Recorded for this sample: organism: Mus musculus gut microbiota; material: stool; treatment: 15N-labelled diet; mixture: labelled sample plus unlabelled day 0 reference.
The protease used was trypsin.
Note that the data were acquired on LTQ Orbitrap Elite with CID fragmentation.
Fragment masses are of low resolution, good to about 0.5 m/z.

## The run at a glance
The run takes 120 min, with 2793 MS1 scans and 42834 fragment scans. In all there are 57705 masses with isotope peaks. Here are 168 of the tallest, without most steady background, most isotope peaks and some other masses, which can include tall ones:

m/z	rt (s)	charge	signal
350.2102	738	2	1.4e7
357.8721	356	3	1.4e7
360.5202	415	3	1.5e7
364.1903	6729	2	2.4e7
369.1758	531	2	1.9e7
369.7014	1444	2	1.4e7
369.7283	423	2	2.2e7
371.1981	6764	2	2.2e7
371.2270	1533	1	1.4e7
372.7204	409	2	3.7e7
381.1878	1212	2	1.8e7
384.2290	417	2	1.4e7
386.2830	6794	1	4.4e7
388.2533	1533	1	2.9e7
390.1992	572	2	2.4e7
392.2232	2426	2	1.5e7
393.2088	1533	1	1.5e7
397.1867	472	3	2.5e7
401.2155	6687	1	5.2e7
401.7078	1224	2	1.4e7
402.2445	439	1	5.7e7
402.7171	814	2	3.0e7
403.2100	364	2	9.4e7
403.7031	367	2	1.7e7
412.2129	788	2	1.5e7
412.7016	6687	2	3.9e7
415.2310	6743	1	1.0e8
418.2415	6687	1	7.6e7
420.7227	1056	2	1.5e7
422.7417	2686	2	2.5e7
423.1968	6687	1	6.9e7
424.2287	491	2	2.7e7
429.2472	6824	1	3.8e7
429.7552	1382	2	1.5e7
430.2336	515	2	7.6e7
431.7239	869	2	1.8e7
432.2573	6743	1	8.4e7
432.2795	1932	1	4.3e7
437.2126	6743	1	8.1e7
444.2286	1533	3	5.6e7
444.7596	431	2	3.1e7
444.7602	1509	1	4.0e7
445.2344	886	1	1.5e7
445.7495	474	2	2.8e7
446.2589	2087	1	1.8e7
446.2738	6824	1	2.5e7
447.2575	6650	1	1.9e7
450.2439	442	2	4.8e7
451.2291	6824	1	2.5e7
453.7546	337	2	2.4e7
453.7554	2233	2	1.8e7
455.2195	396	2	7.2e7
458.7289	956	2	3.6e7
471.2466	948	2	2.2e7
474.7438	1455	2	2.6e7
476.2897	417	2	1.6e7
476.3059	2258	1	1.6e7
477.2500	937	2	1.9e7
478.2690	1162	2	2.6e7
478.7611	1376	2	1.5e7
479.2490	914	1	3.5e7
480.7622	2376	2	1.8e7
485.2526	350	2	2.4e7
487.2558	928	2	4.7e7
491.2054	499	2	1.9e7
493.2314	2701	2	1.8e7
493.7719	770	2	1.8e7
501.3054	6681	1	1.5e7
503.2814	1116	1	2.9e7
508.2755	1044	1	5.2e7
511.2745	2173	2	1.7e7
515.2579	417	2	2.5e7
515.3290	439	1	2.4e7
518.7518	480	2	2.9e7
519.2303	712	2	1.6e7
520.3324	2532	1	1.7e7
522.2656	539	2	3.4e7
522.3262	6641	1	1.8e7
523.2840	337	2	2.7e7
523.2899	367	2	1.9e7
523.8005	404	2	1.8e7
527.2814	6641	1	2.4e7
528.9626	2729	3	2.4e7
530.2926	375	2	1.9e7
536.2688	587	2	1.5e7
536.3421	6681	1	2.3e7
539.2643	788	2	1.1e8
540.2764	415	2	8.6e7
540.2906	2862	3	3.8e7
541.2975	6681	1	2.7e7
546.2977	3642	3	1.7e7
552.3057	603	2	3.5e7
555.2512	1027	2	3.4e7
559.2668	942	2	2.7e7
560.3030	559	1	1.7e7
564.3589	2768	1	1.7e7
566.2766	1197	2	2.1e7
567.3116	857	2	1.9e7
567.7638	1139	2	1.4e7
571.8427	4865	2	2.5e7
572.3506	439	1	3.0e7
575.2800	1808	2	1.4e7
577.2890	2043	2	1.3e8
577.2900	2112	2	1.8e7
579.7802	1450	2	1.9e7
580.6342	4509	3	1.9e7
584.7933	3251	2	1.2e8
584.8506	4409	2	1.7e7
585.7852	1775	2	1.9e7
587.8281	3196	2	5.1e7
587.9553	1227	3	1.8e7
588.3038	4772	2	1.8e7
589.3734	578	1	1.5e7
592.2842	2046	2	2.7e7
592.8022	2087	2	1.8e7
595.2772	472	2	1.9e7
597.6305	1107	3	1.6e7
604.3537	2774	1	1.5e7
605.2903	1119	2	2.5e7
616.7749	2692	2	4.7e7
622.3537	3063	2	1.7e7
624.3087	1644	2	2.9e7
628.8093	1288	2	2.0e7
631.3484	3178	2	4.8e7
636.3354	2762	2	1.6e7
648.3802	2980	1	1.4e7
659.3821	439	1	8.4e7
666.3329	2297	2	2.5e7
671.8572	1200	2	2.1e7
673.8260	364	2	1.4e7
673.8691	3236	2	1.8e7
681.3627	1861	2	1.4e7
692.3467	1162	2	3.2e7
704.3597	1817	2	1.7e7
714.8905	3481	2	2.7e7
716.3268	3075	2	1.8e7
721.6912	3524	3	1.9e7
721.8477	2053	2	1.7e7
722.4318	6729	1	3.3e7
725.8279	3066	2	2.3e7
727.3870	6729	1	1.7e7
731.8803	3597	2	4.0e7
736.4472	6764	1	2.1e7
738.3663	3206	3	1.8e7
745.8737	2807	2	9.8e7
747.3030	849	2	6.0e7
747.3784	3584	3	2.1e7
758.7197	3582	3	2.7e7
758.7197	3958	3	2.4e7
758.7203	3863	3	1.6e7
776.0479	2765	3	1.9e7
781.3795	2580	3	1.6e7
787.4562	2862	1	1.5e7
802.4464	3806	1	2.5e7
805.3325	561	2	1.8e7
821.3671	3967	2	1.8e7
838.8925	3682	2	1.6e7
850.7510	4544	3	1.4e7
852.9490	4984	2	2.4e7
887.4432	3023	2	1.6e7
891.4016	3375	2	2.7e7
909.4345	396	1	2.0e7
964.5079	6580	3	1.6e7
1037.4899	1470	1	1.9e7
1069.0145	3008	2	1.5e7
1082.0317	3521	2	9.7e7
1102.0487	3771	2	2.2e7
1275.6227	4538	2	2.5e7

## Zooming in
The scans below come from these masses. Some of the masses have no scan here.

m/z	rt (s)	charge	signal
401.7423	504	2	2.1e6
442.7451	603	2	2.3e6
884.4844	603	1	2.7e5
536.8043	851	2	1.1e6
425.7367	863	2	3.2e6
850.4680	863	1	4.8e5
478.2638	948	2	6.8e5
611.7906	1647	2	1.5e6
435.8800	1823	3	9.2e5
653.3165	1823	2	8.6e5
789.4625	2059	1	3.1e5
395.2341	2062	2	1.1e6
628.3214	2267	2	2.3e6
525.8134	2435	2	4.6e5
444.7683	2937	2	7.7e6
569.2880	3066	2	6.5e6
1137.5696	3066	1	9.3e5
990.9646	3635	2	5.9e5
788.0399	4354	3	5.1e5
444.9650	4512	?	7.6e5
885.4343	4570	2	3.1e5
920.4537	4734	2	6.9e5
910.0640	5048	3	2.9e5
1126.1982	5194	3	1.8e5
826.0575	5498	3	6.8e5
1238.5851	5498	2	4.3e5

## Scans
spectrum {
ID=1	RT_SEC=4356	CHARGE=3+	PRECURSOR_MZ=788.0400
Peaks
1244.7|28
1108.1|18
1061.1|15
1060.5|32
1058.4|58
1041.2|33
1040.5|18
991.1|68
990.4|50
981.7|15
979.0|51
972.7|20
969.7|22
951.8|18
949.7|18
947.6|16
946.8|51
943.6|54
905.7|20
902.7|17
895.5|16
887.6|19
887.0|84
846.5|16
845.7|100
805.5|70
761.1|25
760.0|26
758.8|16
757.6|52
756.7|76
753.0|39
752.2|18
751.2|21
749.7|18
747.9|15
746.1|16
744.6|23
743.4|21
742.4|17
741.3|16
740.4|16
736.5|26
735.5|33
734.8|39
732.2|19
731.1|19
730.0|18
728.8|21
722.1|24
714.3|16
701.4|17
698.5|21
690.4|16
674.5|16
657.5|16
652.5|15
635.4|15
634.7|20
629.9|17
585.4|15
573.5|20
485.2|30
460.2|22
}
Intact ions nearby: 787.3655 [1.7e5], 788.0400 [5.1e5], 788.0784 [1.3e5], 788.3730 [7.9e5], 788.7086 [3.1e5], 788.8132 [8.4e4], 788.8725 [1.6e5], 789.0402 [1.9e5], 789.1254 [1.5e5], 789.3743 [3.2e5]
Top hit: QNYALYPHMSVYDNMAFGLK
Certainty: 0.99
Interpreted peaks: y8 895.5; y9 +Y 1058.4; y11 +SV 1244.7; y13(2+) +HM 756.7; y14(2+) +P 805.5; y15(2+) +Y 887.0; y16(2+) +L 943.6; y17(2+) +A 979.0; y18(2+) +Y 1060.5; b12(2+) 734.8; y9-H2O 1040.5; b4-NH3 460.2

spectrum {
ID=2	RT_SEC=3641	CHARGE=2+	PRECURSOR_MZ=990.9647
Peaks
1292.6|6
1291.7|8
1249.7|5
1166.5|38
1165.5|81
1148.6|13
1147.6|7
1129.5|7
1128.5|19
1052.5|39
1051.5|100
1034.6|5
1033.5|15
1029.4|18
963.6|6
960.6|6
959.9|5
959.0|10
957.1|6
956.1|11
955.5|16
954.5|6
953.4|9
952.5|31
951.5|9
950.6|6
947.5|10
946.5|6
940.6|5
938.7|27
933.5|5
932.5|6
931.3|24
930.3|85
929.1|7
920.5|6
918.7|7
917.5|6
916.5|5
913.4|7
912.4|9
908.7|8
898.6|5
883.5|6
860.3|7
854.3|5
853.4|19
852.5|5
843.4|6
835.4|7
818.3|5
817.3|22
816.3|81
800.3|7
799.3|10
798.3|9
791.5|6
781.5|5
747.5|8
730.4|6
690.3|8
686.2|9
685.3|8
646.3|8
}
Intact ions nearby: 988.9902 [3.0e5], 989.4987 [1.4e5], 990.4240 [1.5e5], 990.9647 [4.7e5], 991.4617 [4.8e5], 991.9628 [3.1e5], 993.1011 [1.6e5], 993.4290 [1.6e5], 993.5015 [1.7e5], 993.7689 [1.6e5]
Top hit: VPAGTTYYVVNPDNDENL
Certainty: 0.90
Interpreted peaks: y7 816.3; y8 +N 930.3; y9 +V 1029.4; y10 +V 1128.5; y11 +Y 1291.7; b7 690.3; b8 +Y 853.4; b9 +V 952.5; b10 +V 1051.5; b11 +N 1165.5; y7-H2O 798.3; y7-NH3 799.3; y8-H2O 912.4; b8-H2O 835.4; b10-H2O 1033.5; b11-NH3 1148.6; y7+i 817.3; b8+i 854.3; y8+i 931.3; b9+i 953.4; b10-H2O+i 1034.6; b10+i 1052.5; y10+i 1129.5; b11+i 1166.5; y11+i 1292.6

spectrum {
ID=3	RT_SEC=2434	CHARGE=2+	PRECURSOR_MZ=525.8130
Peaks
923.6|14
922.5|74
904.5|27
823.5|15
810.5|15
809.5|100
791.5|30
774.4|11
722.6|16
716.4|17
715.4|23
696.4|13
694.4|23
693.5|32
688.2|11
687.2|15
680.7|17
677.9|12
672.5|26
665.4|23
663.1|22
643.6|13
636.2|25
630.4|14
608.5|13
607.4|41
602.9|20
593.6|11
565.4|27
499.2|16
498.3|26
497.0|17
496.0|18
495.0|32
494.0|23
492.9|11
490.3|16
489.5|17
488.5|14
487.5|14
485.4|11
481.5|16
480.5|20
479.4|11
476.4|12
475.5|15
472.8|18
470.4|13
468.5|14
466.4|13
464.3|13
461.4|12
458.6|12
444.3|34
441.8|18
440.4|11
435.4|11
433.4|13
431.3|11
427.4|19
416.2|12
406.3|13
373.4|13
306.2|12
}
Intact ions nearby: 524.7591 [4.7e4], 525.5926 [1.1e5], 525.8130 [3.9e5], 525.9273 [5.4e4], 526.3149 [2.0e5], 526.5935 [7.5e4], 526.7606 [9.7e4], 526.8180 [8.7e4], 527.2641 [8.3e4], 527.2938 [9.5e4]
Top hit: KLSDYAIIK
Certainty: 0.99
Interpreted peaks: y3 +IIK 373.4; y5 +YA 607.4; y6 +D 722.6; y7 +S 809.5; y8 +L 922.5; b7 791.5; b8 +I 904.5; b7-NH3 774.4; y4 or b4 444.3; y5+i 608.5; y7+i 810.5; y8+i 923.6

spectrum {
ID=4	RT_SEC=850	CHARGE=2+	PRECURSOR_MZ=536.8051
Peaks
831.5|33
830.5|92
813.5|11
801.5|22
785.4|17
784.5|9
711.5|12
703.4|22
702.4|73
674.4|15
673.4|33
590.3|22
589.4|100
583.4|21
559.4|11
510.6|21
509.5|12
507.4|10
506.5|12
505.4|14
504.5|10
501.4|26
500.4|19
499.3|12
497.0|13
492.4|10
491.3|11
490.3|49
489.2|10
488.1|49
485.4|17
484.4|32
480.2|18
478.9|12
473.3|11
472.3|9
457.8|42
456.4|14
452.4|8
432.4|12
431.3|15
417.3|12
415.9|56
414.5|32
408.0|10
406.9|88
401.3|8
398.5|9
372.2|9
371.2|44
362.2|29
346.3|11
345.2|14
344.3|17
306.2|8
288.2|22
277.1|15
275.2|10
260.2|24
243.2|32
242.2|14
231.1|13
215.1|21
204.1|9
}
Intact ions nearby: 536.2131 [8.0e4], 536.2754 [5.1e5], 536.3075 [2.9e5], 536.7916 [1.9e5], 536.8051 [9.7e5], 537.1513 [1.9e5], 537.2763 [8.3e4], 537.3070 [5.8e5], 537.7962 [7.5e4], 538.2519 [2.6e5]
Top hit: LEQIVQSGAK
Certainty: 0.99
Interpreted peaks: y3 +GAK 275.2; y4 +S 362.2; y5 +Q 490.3; y6 +V 589.4; y7 +I 702.4; y8 +Q 830.5; y8(2+) 415.9; b2 +LE 243.2; b3 +Q 371.2; b4 +I 484.4; b5 +V 583.4; b6 +Q 711.5; y5-H2O 472.3; y5-NH3 473.3; y8-NH3 813.5; a2 215.1; a4 456.4; b3+i 372.2; y5+i 491.3; y6+i 590.3; y7+i 703.4; y8+i 831.5

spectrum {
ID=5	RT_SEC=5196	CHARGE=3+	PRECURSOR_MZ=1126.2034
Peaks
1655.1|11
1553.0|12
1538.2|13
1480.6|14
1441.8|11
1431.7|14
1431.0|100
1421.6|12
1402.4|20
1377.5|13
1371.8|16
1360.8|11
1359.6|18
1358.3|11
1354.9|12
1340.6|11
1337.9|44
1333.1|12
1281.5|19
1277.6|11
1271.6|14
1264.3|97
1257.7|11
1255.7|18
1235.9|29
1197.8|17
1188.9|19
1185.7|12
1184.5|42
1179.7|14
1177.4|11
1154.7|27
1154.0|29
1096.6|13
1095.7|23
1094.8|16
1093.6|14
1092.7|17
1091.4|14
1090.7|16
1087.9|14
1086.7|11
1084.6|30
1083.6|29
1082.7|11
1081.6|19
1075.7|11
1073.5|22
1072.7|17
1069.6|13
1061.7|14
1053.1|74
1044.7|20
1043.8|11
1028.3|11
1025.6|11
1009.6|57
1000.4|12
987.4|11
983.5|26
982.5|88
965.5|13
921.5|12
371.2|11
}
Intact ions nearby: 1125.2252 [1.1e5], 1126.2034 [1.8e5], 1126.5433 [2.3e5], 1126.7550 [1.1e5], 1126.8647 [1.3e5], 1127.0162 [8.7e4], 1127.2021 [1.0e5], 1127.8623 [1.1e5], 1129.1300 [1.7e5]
Top hit: GLMDVGEFGYAMSPDLHNAWTTPGQITDVPR via the M+1 peak
Certainty: 0.95
Interpreted peaks: y3 +VPR 371.2; y9 982.5; y10 +T 1083.6; y11 +T 1184.5; y13 +AW 1441.8; y18(2+) 1009.6; y19(2+) +S 1053.1; y21(2+) +AM 1154.0; y22(2+) +Y 1235.9; y23(2+) +G 1264.3; y24(2+) +F 1337.9; y25(2+) +E 1402.4; y26(2+) +G 1431.0; y27(2+) +V 1480.6; y27(3+) 987.4; y28(2+) +D 1538.2; y28(3+) 1025.6; b12 1271.6; b22(2+) 1197.8; b29(2+) 1553.0; y9-NH3 965.5; b10 or y29(3+) 1069.6; y9+i 983.5; y11+i 1185.7

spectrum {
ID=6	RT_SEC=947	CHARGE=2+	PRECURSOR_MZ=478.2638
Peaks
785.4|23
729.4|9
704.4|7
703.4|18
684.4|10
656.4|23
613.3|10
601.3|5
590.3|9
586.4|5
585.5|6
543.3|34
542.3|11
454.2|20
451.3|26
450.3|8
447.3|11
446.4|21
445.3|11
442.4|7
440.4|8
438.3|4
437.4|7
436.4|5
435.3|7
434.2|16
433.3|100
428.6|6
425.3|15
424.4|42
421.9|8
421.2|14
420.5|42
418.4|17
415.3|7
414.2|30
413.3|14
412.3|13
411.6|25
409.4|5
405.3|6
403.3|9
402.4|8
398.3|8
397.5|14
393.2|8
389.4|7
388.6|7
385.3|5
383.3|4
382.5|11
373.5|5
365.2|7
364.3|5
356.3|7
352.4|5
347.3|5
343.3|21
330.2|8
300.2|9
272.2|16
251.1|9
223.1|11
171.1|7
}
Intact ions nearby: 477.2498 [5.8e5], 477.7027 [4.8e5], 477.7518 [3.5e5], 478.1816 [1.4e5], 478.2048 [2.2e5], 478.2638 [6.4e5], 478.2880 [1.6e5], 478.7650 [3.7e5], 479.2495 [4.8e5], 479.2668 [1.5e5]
Top hit: VAELEAAPR
Certainty: 0.99
Interpreted peaks: y3 +APR 343.3; y4 +A 414.2; y5 +E 543.3; y6 +L 656.4; y7 +E 785.4; y7(2+) 393.2; b2 +VA 171.1; b3 +E 300.2; b4 +L 413.3; b5 +E 542.3; b6 +A 613.3; b7 +A 684.4; y2 or a3 272.2; y4+i 415.3

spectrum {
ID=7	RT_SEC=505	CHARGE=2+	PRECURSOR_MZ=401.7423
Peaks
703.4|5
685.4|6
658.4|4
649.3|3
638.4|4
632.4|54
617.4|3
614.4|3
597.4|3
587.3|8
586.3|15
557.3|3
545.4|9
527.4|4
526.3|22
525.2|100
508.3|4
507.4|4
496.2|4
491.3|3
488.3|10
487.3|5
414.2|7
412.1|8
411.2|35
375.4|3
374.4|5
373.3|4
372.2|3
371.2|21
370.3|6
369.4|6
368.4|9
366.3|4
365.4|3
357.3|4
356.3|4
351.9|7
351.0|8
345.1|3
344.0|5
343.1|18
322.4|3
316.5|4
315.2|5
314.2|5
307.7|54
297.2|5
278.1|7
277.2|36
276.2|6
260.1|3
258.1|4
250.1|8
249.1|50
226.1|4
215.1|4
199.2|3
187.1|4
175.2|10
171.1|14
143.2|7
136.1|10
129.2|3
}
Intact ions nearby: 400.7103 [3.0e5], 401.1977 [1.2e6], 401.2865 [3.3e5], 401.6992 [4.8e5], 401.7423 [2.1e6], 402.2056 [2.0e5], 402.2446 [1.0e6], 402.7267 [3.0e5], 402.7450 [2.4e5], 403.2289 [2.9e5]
Top hit: VASGVITR
Certainty: 0.99
Interpreted peaks: y1 +R 175.2; y2 +T 276.2; y4 +VI 488.3; y5 +G 545.4; y6 +S 632.4; y7 +A 703.4; b2 +VA 171.1; b4 +SG 315.2; b5 +V 414.2; y3-H2O 371.2; y6-H2O 614.4; y6-H2O(2+) 307.7; y7-H2O 685.4; b4-H2O 297.2; a2 143.2

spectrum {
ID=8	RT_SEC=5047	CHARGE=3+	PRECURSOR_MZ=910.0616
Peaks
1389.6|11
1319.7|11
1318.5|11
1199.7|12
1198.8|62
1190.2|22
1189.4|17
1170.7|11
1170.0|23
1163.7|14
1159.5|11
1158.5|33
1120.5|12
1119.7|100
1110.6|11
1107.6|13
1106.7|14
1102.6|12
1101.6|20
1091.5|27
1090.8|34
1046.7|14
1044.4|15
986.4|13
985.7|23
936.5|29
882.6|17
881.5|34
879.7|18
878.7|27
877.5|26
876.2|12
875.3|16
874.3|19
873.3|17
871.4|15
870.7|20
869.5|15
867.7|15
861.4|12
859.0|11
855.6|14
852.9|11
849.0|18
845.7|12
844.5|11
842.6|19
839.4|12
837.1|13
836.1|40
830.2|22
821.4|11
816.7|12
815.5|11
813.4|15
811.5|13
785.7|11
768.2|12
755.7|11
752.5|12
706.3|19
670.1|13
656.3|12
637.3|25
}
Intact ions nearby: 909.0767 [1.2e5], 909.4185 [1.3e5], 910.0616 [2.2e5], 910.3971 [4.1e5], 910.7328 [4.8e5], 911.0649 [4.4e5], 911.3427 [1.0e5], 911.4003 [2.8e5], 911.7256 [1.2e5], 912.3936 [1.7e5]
Top hit: no reliable match

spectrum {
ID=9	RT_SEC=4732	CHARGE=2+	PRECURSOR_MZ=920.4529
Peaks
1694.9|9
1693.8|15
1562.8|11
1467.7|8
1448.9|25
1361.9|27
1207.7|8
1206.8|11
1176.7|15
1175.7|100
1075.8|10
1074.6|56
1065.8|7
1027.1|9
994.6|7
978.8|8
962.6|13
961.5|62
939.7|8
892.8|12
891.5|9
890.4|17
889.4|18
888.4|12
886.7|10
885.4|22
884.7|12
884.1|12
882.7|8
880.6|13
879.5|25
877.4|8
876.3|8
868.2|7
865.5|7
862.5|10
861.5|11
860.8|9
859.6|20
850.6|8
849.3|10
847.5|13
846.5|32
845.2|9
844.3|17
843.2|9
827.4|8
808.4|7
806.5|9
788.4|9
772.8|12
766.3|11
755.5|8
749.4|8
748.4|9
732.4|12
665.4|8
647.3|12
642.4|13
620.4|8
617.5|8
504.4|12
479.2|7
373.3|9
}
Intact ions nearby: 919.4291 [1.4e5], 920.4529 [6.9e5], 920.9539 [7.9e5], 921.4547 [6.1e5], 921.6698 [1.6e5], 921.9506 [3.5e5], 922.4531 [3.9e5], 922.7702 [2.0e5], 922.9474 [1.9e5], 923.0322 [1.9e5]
Top hit: NYNSWTLDNDIMLIK
Certainty: 0.99
Interpreted peaks: y3 +LIK 373.3; y4 +M 504.4; y5 +I 617.5; y6 +D 732.4; y7 +N 846.5; y8 +D 961.5; y9 +L 1074.6; y10 +T 1175.7; y11 +W 1361.9; y12 +S 1448.9; b4 479.2; b5 +W 665.4; b6 +T 766.3; b7 +L 879.5; b8 +D 994.6; b12 1467.7; b14 +LI 1693.8; b5-H2O 647.3; b6-H2O 748.4; b7-H2O 861.5; y13 or b13-H2O 1562.8; y7+i 847.5; b7+i 880.6; y8+i 962.6; y9+i 1075.8; y10+i 1176.7; b14+i 1694.9

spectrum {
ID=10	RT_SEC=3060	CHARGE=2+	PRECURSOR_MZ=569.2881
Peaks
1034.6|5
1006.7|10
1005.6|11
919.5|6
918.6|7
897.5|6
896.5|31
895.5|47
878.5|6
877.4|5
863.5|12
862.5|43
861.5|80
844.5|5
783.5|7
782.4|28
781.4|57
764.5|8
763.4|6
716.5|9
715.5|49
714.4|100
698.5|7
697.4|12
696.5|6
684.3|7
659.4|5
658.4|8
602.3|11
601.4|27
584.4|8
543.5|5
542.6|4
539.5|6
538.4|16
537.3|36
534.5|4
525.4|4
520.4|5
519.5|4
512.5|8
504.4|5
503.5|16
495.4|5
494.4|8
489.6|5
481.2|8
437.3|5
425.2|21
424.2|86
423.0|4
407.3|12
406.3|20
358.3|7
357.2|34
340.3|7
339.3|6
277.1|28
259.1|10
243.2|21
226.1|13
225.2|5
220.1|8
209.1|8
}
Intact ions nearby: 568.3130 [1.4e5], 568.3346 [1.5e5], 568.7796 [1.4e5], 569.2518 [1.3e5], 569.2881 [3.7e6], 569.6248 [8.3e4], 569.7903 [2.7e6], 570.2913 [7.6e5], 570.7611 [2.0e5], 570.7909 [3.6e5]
Top hit: NKNPFLFGSN
Certainty: 0.99
Interpreted peaks: y2 +SN 220.1; y3 +G 277.1; y4 +F 424.2; y5 +L 537.3; y6 +F 684.3; y7 +P 781.4; y8 +N 895.5; y9(2+) +K 512.5; b2 +NK 243.2; b3 +N 357.2; b5 +PF 601.4; b6 +L 714.4; b7 +F 861.5; b8 +G 918.6; b9 +S 1005.6; y3-H2O 259.1; y4-H2O 406.3; y7-H2O 763.4; y8-H2O 877.4; y8-NH3 878.5; b2-H2O 225.2; b2-NH3 226.1; b3-H2O 339.3; b3-NH3 340.3; b4-NH3 437.3; b5-NH3 584.4; b6-H2O 696.5; b6-NH3 697.4; b7-NH3 844.5; b9(2+) or y9-H2O(2+) 503.5; b3+i 358.3; y4+i 425.2; y5+i 538.4; b5+i 602.3; b6-NH3+i 698.5; b6+i 715.5; y7+i 782.4; b7+i 862.5; y8+i 896.5

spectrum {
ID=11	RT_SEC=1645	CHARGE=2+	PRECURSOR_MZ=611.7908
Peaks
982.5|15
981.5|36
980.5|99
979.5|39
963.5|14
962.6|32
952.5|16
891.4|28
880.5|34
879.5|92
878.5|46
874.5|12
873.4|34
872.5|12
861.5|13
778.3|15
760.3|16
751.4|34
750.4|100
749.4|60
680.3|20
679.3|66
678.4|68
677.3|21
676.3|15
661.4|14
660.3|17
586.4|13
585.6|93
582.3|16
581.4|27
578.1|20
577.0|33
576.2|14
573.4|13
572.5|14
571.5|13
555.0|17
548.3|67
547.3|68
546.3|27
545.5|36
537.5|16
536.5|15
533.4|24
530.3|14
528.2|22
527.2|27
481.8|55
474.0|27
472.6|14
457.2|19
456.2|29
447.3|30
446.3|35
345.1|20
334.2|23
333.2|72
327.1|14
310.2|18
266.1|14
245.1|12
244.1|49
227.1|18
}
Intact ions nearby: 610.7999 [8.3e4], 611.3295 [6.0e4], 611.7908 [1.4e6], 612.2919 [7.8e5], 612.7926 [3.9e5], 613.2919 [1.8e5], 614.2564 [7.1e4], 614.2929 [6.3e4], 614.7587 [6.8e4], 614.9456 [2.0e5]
Top hit: DQTEAMTLGTR
Certainty: 0.99
Interpreted peaks: y3 +GTR 333.2; y4 +L 446.3; y5 +T 547.3; y6 +M 678.4; y7 +A 749.4; y8 +E 878.5; y9 +T 979.5; b2 +DQ 244.1; b3 +T 345.1; b6 +EAM 676.3; y6-H2O 660.3; b2-NH3 227.1; b3-H2O 327.1; b4-H2O 456.2; b5-H2O 527.2; b7-NH3 760.3

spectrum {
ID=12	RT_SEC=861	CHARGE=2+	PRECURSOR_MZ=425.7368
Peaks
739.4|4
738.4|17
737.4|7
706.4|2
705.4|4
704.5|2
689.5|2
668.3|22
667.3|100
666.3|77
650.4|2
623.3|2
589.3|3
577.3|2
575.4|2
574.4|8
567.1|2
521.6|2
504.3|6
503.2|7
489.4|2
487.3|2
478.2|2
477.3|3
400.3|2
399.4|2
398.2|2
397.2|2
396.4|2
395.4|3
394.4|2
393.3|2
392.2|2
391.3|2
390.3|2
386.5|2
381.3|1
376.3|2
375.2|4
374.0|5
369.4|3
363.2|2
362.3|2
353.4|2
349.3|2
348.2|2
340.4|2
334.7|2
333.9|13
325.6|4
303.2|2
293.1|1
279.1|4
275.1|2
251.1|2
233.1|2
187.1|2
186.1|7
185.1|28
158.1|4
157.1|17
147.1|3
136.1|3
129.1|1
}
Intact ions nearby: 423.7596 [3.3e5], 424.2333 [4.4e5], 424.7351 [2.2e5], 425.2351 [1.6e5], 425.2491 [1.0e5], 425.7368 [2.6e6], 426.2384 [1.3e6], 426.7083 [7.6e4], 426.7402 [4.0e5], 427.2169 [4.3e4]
Top hit: LAYEVQK
Certainty: 0.99
Interpreted peaks: y1 +K 147.1; y4 +EVQ 503.2; y5 +Y 666.3; y5(2+) 333.9; y6 +A 737.4; b2 +LA 185.1; b3 +Y 348.2; b4 +E 477.3; b6 +VQ 704.5; a2 157.1; Y immonium 136.1

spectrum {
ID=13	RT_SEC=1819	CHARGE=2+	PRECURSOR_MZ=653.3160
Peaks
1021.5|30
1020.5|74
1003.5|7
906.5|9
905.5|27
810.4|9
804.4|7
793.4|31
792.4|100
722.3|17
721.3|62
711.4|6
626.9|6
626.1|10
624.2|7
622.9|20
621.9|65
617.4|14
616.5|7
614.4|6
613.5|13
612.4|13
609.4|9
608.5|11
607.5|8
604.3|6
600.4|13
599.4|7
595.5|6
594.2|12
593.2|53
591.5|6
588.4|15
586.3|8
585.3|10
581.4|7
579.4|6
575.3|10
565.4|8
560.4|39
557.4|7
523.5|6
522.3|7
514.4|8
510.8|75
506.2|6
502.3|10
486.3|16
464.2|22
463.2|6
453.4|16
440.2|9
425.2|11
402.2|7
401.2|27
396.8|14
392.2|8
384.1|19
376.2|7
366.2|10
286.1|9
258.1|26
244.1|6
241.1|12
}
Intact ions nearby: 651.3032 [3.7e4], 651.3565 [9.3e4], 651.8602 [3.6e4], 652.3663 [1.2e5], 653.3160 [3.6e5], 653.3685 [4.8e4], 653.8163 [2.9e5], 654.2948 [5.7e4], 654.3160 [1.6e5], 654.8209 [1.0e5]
Top hit: WVDIAKEC[Carbamidomethyl]ER
Certainty: 0.99
Interpreted peaks: y3 +C[Carbamidomethyl]ER 464.2; y4 +E 593.2; y5 +K 721.3; y6 +A 792.4; y6(2+) 396.8; y7 +I 905.5; y7(2+) 453.4; y8 +D 1020.5; y8(2+) 510.8; y9(2+) +V 560.4; b2 +WV 286.1; b3 +D 401.2; b4 +I 514.4; b5 +A 585.3; y4-H2O 575.3; y8-NH3 1003.5; a2 258.1; a4 486.3; b3+i 402.2; y4+i 594.2; y5+i 722.3; y6+i 793.4; y7+i 906.5; y8+i 1021.5

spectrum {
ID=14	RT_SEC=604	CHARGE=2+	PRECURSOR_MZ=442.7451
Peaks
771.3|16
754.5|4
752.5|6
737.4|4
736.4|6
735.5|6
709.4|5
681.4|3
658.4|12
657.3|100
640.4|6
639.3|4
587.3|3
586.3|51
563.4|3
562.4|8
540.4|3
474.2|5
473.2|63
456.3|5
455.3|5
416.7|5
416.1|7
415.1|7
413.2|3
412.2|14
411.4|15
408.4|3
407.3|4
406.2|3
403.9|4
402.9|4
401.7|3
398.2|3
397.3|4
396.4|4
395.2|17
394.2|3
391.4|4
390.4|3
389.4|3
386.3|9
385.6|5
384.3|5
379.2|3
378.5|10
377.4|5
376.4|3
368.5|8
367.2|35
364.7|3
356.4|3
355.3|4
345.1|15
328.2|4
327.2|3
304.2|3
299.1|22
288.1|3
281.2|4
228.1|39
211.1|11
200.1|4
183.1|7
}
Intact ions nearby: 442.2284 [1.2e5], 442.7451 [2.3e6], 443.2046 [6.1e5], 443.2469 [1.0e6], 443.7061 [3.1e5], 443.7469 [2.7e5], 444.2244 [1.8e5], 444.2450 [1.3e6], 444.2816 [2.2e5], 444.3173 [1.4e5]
Top hit: LNALKPDN
Certainty: 0.99
Interpreted peaks: y3 +PDN 345.1; y4 +K 473.2; y5 +L 586.3; y6 +A 657.3; y7 +N 771.3; y7(2+) 386.3; b2 +LN 228.1; b3 +A 299.1; b5 +LK 540.4; b7 +PD 752.5; y4-H2O 455.3; y6-H2O 639.3; b2-NH3 211.1; b3-H2O 281.2; b4-H2O 394.2; b4-NH3 395.2; a2 200.1; b4-NH3+i 396.4; y4+i 474.2; y5+i 587.3; y6+i 658.4

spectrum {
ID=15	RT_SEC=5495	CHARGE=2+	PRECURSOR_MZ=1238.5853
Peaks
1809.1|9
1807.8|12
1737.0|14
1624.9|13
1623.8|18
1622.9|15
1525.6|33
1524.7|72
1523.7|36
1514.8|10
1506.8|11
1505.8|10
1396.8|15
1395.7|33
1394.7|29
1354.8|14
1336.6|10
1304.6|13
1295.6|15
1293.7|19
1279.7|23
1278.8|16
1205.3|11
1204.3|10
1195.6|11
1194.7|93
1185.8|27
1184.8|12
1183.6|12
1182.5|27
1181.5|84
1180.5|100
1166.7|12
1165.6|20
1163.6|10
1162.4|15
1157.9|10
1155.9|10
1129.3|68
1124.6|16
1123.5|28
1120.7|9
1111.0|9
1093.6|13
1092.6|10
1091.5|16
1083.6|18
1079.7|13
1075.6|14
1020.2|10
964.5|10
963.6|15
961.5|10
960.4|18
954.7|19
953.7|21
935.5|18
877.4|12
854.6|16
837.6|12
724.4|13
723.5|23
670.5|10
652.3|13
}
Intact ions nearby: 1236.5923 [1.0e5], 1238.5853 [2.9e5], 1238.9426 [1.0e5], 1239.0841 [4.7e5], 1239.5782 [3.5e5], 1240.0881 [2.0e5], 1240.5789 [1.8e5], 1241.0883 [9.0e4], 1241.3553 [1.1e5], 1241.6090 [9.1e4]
Top hit: EGIIQEALVETIGC[Carbamidomethyl]SGMTHSAAMA
Certainty: 0.90
Interpreted peaks: y10 963.6; y11 +C[Carbamidomethyl] 1123.5; y12 +G 1180.5; y13 +I 1293.7; y14 +T 1394.7; y15 +E 1523.7; y16 +V 1622.9; b6 670.5; b8 +AL 854.6; b9 +V 953.7; b7-H2O 723.5; b8-NH3 837.6; b12-H2O 1278.8; b12-NH3 1279.7; y10+i 964.5; y11+i 1124.6; y12+i 1181.5; y16+i 1623.8

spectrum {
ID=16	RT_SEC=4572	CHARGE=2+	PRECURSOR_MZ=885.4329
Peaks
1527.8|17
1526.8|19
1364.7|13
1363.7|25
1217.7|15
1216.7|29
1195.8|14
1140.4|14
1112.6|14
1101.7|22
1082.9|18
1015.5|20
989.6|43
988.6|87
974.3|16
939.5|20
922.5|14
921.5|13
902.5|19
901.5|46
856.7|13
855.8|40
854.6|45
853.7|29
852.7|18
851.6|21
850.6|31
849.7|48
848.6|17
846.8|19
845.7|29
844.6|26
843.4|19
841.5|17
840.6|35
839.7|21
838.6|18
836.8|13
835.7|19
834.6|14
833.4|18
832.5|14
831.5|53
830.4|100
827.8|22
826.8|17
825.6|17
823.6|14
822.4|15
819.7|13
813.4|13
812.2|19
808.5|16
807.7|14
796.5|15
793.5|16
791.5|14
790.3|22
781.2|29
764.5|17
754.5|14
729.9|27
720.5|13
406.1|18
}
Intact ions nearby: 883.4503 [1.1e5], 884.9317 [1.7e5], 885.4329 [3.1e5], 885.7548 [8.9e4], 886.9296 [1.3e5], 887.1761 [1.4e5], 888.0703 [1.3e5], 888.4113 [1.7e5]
Top hit: NQYFDISAPWETGLK via the M+1 peak
Certainty: 0.99
Interpreted peaks: y7 830.4; y8 +A 901.5; y9 +S 988.6; y10 +I 1101.7; y11 +D 1216.7; y12 +F 1363.7; y13 +Y 1526.8; b3 +NQY 406.1; b6 +FDI 781.2; b8 +SA 939.5; b6-NH3 764.5; b8-H2O 921.5; b8-NH3 922.5; y7+i 831.5; y8+i 902.5; y9+i 989.6; y11+i 1217.7; y12+i 1364.7; y13+i 1527.8

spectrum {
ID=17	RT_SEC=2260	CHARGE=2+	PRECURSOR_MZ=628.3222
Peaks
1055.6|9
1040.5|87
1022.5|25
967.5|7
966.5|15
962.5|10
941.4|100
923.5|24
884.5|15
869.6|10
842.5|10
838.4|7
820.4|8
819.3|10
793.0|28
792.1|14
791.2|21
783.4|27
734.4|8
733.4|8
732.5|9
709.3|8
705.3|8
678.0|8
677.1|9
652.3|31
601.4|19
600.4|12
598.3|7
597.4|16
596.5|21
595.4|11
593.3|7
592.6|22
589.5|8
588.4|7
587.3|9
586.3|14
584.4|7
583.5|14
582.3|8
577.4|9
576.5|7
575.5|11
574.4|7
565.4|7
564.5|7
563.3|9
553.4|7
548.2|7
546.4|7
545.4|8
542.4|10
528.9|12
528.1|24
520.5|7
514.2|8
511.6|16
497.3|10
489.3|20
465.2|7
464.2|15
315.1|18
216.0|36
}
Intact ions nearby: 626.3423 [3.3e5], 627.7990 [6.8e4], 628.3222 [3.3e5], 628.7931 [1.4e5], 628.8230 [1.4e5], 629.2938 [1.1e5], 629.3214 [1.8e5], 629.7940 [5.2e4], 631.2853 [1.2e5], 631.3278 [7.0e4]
Top hit: SQVGTMYGTLAK
Certainty: 0.90
Interpreted peaks: y5 489.3; y6 +Y 652.3; y7 +M 783.4; y8 +T 884.5; y9 +G 941.4; y10 +V 1040.5; b2 +SQ 216.0; b3 +V 315.1; y9-H2O 923.5; y10-H2O 1022.5; b6-H2O 586.3

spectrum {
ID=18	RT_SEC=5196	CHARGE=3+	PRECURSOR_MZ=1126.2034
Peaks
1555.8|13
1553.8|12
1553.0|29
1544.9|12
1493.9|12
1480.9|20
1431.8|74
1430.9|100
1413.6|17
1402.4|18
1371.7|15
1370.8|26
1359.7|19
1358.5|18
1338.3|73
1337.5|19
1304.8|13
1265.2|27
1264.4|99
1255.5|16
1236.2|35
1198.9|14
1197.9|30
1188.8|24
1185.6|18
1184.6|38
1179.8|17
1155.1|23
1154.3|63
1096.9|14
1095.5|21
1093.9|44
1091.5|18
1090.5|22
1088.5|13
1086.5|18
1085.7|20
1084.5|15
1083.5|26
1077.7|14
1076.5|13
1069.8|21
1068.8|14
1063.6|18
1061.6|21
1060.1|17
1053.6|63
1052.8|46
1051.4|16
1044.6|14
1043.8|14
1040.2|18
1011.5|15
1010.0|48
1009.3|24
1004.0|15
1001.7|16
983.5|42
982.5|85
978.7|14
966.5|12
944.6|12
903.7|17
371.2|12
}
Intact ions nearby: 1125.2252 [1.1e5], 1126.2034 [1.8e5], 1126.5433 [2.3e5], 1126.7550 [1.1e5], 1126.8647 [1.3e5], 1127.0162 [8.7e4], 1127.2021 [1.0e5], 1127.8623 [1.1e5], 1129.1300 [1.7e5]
Top hit: GLMDVGEFGYAMSPDLHN[Deamidated]AWTTPGQITDVPR
Certainty: 0.75
Next best: GLMDVGEFGYAMSPDLHNAWTTPGQITDVPR via the M+1 peak (confidence 0.05); GLMDVGEFGYAMSPDLHNAWTTPGQ[Deamidated]ITDVPR (confidence 0.05)
Interpreted peaks for the first candidate: y3 +VPR 371.2; y9 982.5; y10 +T 1083.5; y11 +T 1184.6; y12 +W 1370.8; y18(2+) 1010.0; y19(2+) +S 1053.6; y21(2+) +AM 1154.3; y22(2+) +Y 1236.2; y23(2+) +G 1264.4; y24(2+) +F 1338.3; y26(2+) +GE 1430.9; y27(2+) +V 1480.9; b13 1358.5; b19(2+) 1004.0; b20(2+) +W 1096.9; b22(2+) +TT 1197.9; b10-H2O 1051.4; y9+i 983.5; y10+i 1084.5; y11+i 1185.6; y12+i 1371.7

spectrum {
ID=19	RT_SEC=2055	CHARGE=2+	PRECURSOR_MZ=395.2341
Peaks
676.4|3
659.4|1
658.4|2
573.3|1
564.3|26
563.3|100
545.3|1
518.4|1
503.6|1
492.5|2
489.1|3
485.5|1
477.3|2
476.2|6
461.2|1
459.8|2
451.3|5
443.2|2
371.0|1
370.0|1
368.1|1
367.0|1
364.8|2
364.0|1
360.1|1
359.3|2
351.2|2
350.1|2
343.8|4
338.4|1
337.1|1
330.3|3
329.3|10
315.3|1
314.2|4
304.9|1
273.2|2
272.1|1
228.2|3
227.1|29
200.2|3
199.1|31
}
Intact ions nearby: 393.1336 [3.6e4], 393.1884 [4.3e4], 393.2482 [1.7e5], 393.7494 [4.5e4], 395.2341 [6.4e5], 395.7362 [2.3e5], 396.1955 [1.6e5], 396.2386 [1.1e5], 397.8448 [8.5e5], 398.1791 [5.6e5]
Top hit: IISFGPR
Certainty: 0.99
Interpreted peaks: y3 +GPR 329.3; y4 +F 476.2; y5 +S 563.3; y6 +I 676.4; b2 +II 227.1; b3 +S 314.2; y6-H2O 658.4; b4-H2O 443.2; a2 199.1; y4+i 477.3; y5+i 564.3

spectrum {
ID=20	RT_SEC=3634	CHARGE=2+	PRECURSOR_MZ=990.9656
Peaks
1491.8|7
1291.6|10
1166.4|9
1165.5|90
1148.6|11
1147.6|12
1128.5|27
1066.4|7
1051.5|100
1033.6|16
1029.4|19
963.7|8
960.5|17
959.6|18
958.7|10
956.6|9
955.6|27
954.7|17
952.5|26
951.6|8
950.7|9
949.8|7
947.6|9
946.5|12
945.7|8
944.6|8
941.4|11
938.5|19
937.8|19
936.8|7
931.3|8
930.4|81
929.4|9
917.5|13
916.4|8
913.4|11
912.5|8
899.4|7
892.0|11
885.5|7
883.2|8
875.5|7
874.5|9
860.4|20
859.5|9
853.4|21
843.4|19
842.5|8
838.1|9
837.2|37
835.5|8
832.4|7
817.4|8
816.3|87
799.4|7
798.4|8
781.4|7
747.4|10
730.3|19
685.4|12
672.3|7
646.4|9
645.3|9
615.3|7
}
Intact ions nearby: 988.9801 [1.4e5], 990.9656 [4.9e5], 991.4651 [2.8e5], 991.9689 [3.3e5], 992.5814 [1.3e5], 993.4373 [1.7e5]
Same precursor as scan 2 and at about the same time. Recurring here: scan 2's b9, b10, b11, y7, y8, y9, y10 and y11.
Top hit: VPAGTTYYVVNPDNDENL
Certainty: 0.90
Interpreted peaks: y7 816.3; y8 +N 930.4; y9 +V 1029.4; y10 +V 1128.5; y11 +Y 1291.6; b8 853.4; b9 +V 952.5; b10 +V 1051.5; b11 +N 1165.5; b14 +PDN 1491.8; y7-H2O 798.4; b7-H2O 672.3; b10-H2O 1033.6; b11-H2O 1147.6; y7+i 817.4; y8+i 931.3; b11+i 1166.4

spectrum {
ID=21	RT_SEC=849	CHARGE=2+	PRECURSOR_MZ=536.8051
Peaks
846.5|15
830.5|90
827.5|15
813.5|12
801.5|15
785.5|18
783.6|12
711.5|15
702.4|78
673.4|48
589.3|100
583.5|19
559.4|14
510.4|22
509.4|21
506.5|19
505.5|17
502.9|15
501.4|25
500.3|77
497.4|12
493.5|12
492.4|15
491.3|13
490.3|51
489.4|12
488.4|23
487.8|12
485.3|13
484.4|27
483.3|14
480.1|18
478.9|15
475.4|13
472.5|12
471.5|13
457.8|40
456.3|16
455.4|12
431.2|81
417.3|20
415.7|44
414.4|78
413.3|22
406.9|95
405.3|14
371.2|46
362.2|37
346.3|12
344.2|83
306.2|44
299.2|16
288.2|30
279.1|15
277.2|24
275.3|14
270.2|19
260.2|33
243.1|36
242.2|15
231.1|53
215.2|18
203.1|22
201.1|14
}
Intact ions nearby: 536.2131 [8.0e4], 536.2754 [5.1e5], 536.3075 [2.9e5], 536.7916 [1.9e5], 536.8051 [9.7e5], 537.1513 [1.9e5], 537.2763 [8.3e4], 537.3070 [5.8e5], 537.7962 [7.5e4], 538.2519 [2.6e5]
The same precursor as scan 4 and at about the same time. The peaks in common include scan 4's b6, y3, y4, y5, y6, y7, y8 and y8(2+).
Top hit: LEQIVQSGAK
Certainty: 0.99
Interpreted peaks: y3 +GAK 275.3; y4 +S 362.2; y5 +Q 490.3; y6 +V 589.3; y7 +I 702.4; y8 +Q 830.5; y8(2+) 415.7; b2 +LE 243.1; b3 +Q 371.2; b4 +I 484.4; b5 +V 583.5; b6 +Q 711.5; a2 215.2; a4 456.3; y5+i 491.3

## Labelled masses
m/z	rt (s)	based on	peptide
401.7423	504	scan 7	VASGVITR
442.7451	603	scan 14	LNALKPDN
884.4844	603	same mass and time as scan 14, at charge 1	LNALKPDN
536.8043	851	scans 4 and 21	LEQIVQSGAK
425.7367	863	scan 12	LAYEVQK
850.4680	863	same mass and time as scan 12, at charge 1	LAYEVQK
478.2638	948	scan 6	VAELEAAPR
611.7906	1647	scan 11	DQTEAMTLGTR
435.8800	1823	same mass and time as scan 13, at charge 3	WVDIAKEC[Carbamidomethyl]ER
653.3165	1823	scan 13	WVDIAKEC[Carbamidomethyl]ER
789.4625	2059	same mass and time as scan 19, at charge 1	IISFGPR
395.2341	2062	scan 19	IISFGPR
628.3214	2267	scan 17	SQVGTMYGTLAK
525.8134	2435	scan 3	KLSDYAIIK
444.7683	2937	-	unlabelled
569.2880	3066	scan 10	NKNPFLFGSN
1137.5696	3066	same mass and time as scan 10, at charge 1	NKNPFLFGSN
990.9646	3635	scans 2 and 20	VPAGTTYYVVNPDNDENL
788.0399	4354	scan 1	QNYALYPHMSVYDNMAFGLK
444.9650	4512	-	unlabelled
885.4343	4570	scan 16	NQYFDISAPWETGLK via the M+1 peak
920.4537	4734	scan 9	NYNSWTLDNDIMLIK
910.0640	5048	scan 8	unlabelled
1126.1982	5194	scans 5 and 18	GLMDVGEFGYAMSPDLHNAWTTPGQITDVPR via the M+1 peak
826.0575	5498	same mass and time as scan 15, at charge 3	EGIIQEALVETIGC[Carbamidomethyl]SGMTHSAAMA
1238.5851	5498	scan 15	EGIIQEALVETIGC[Carbamidomethyl]SGMTHSAAMA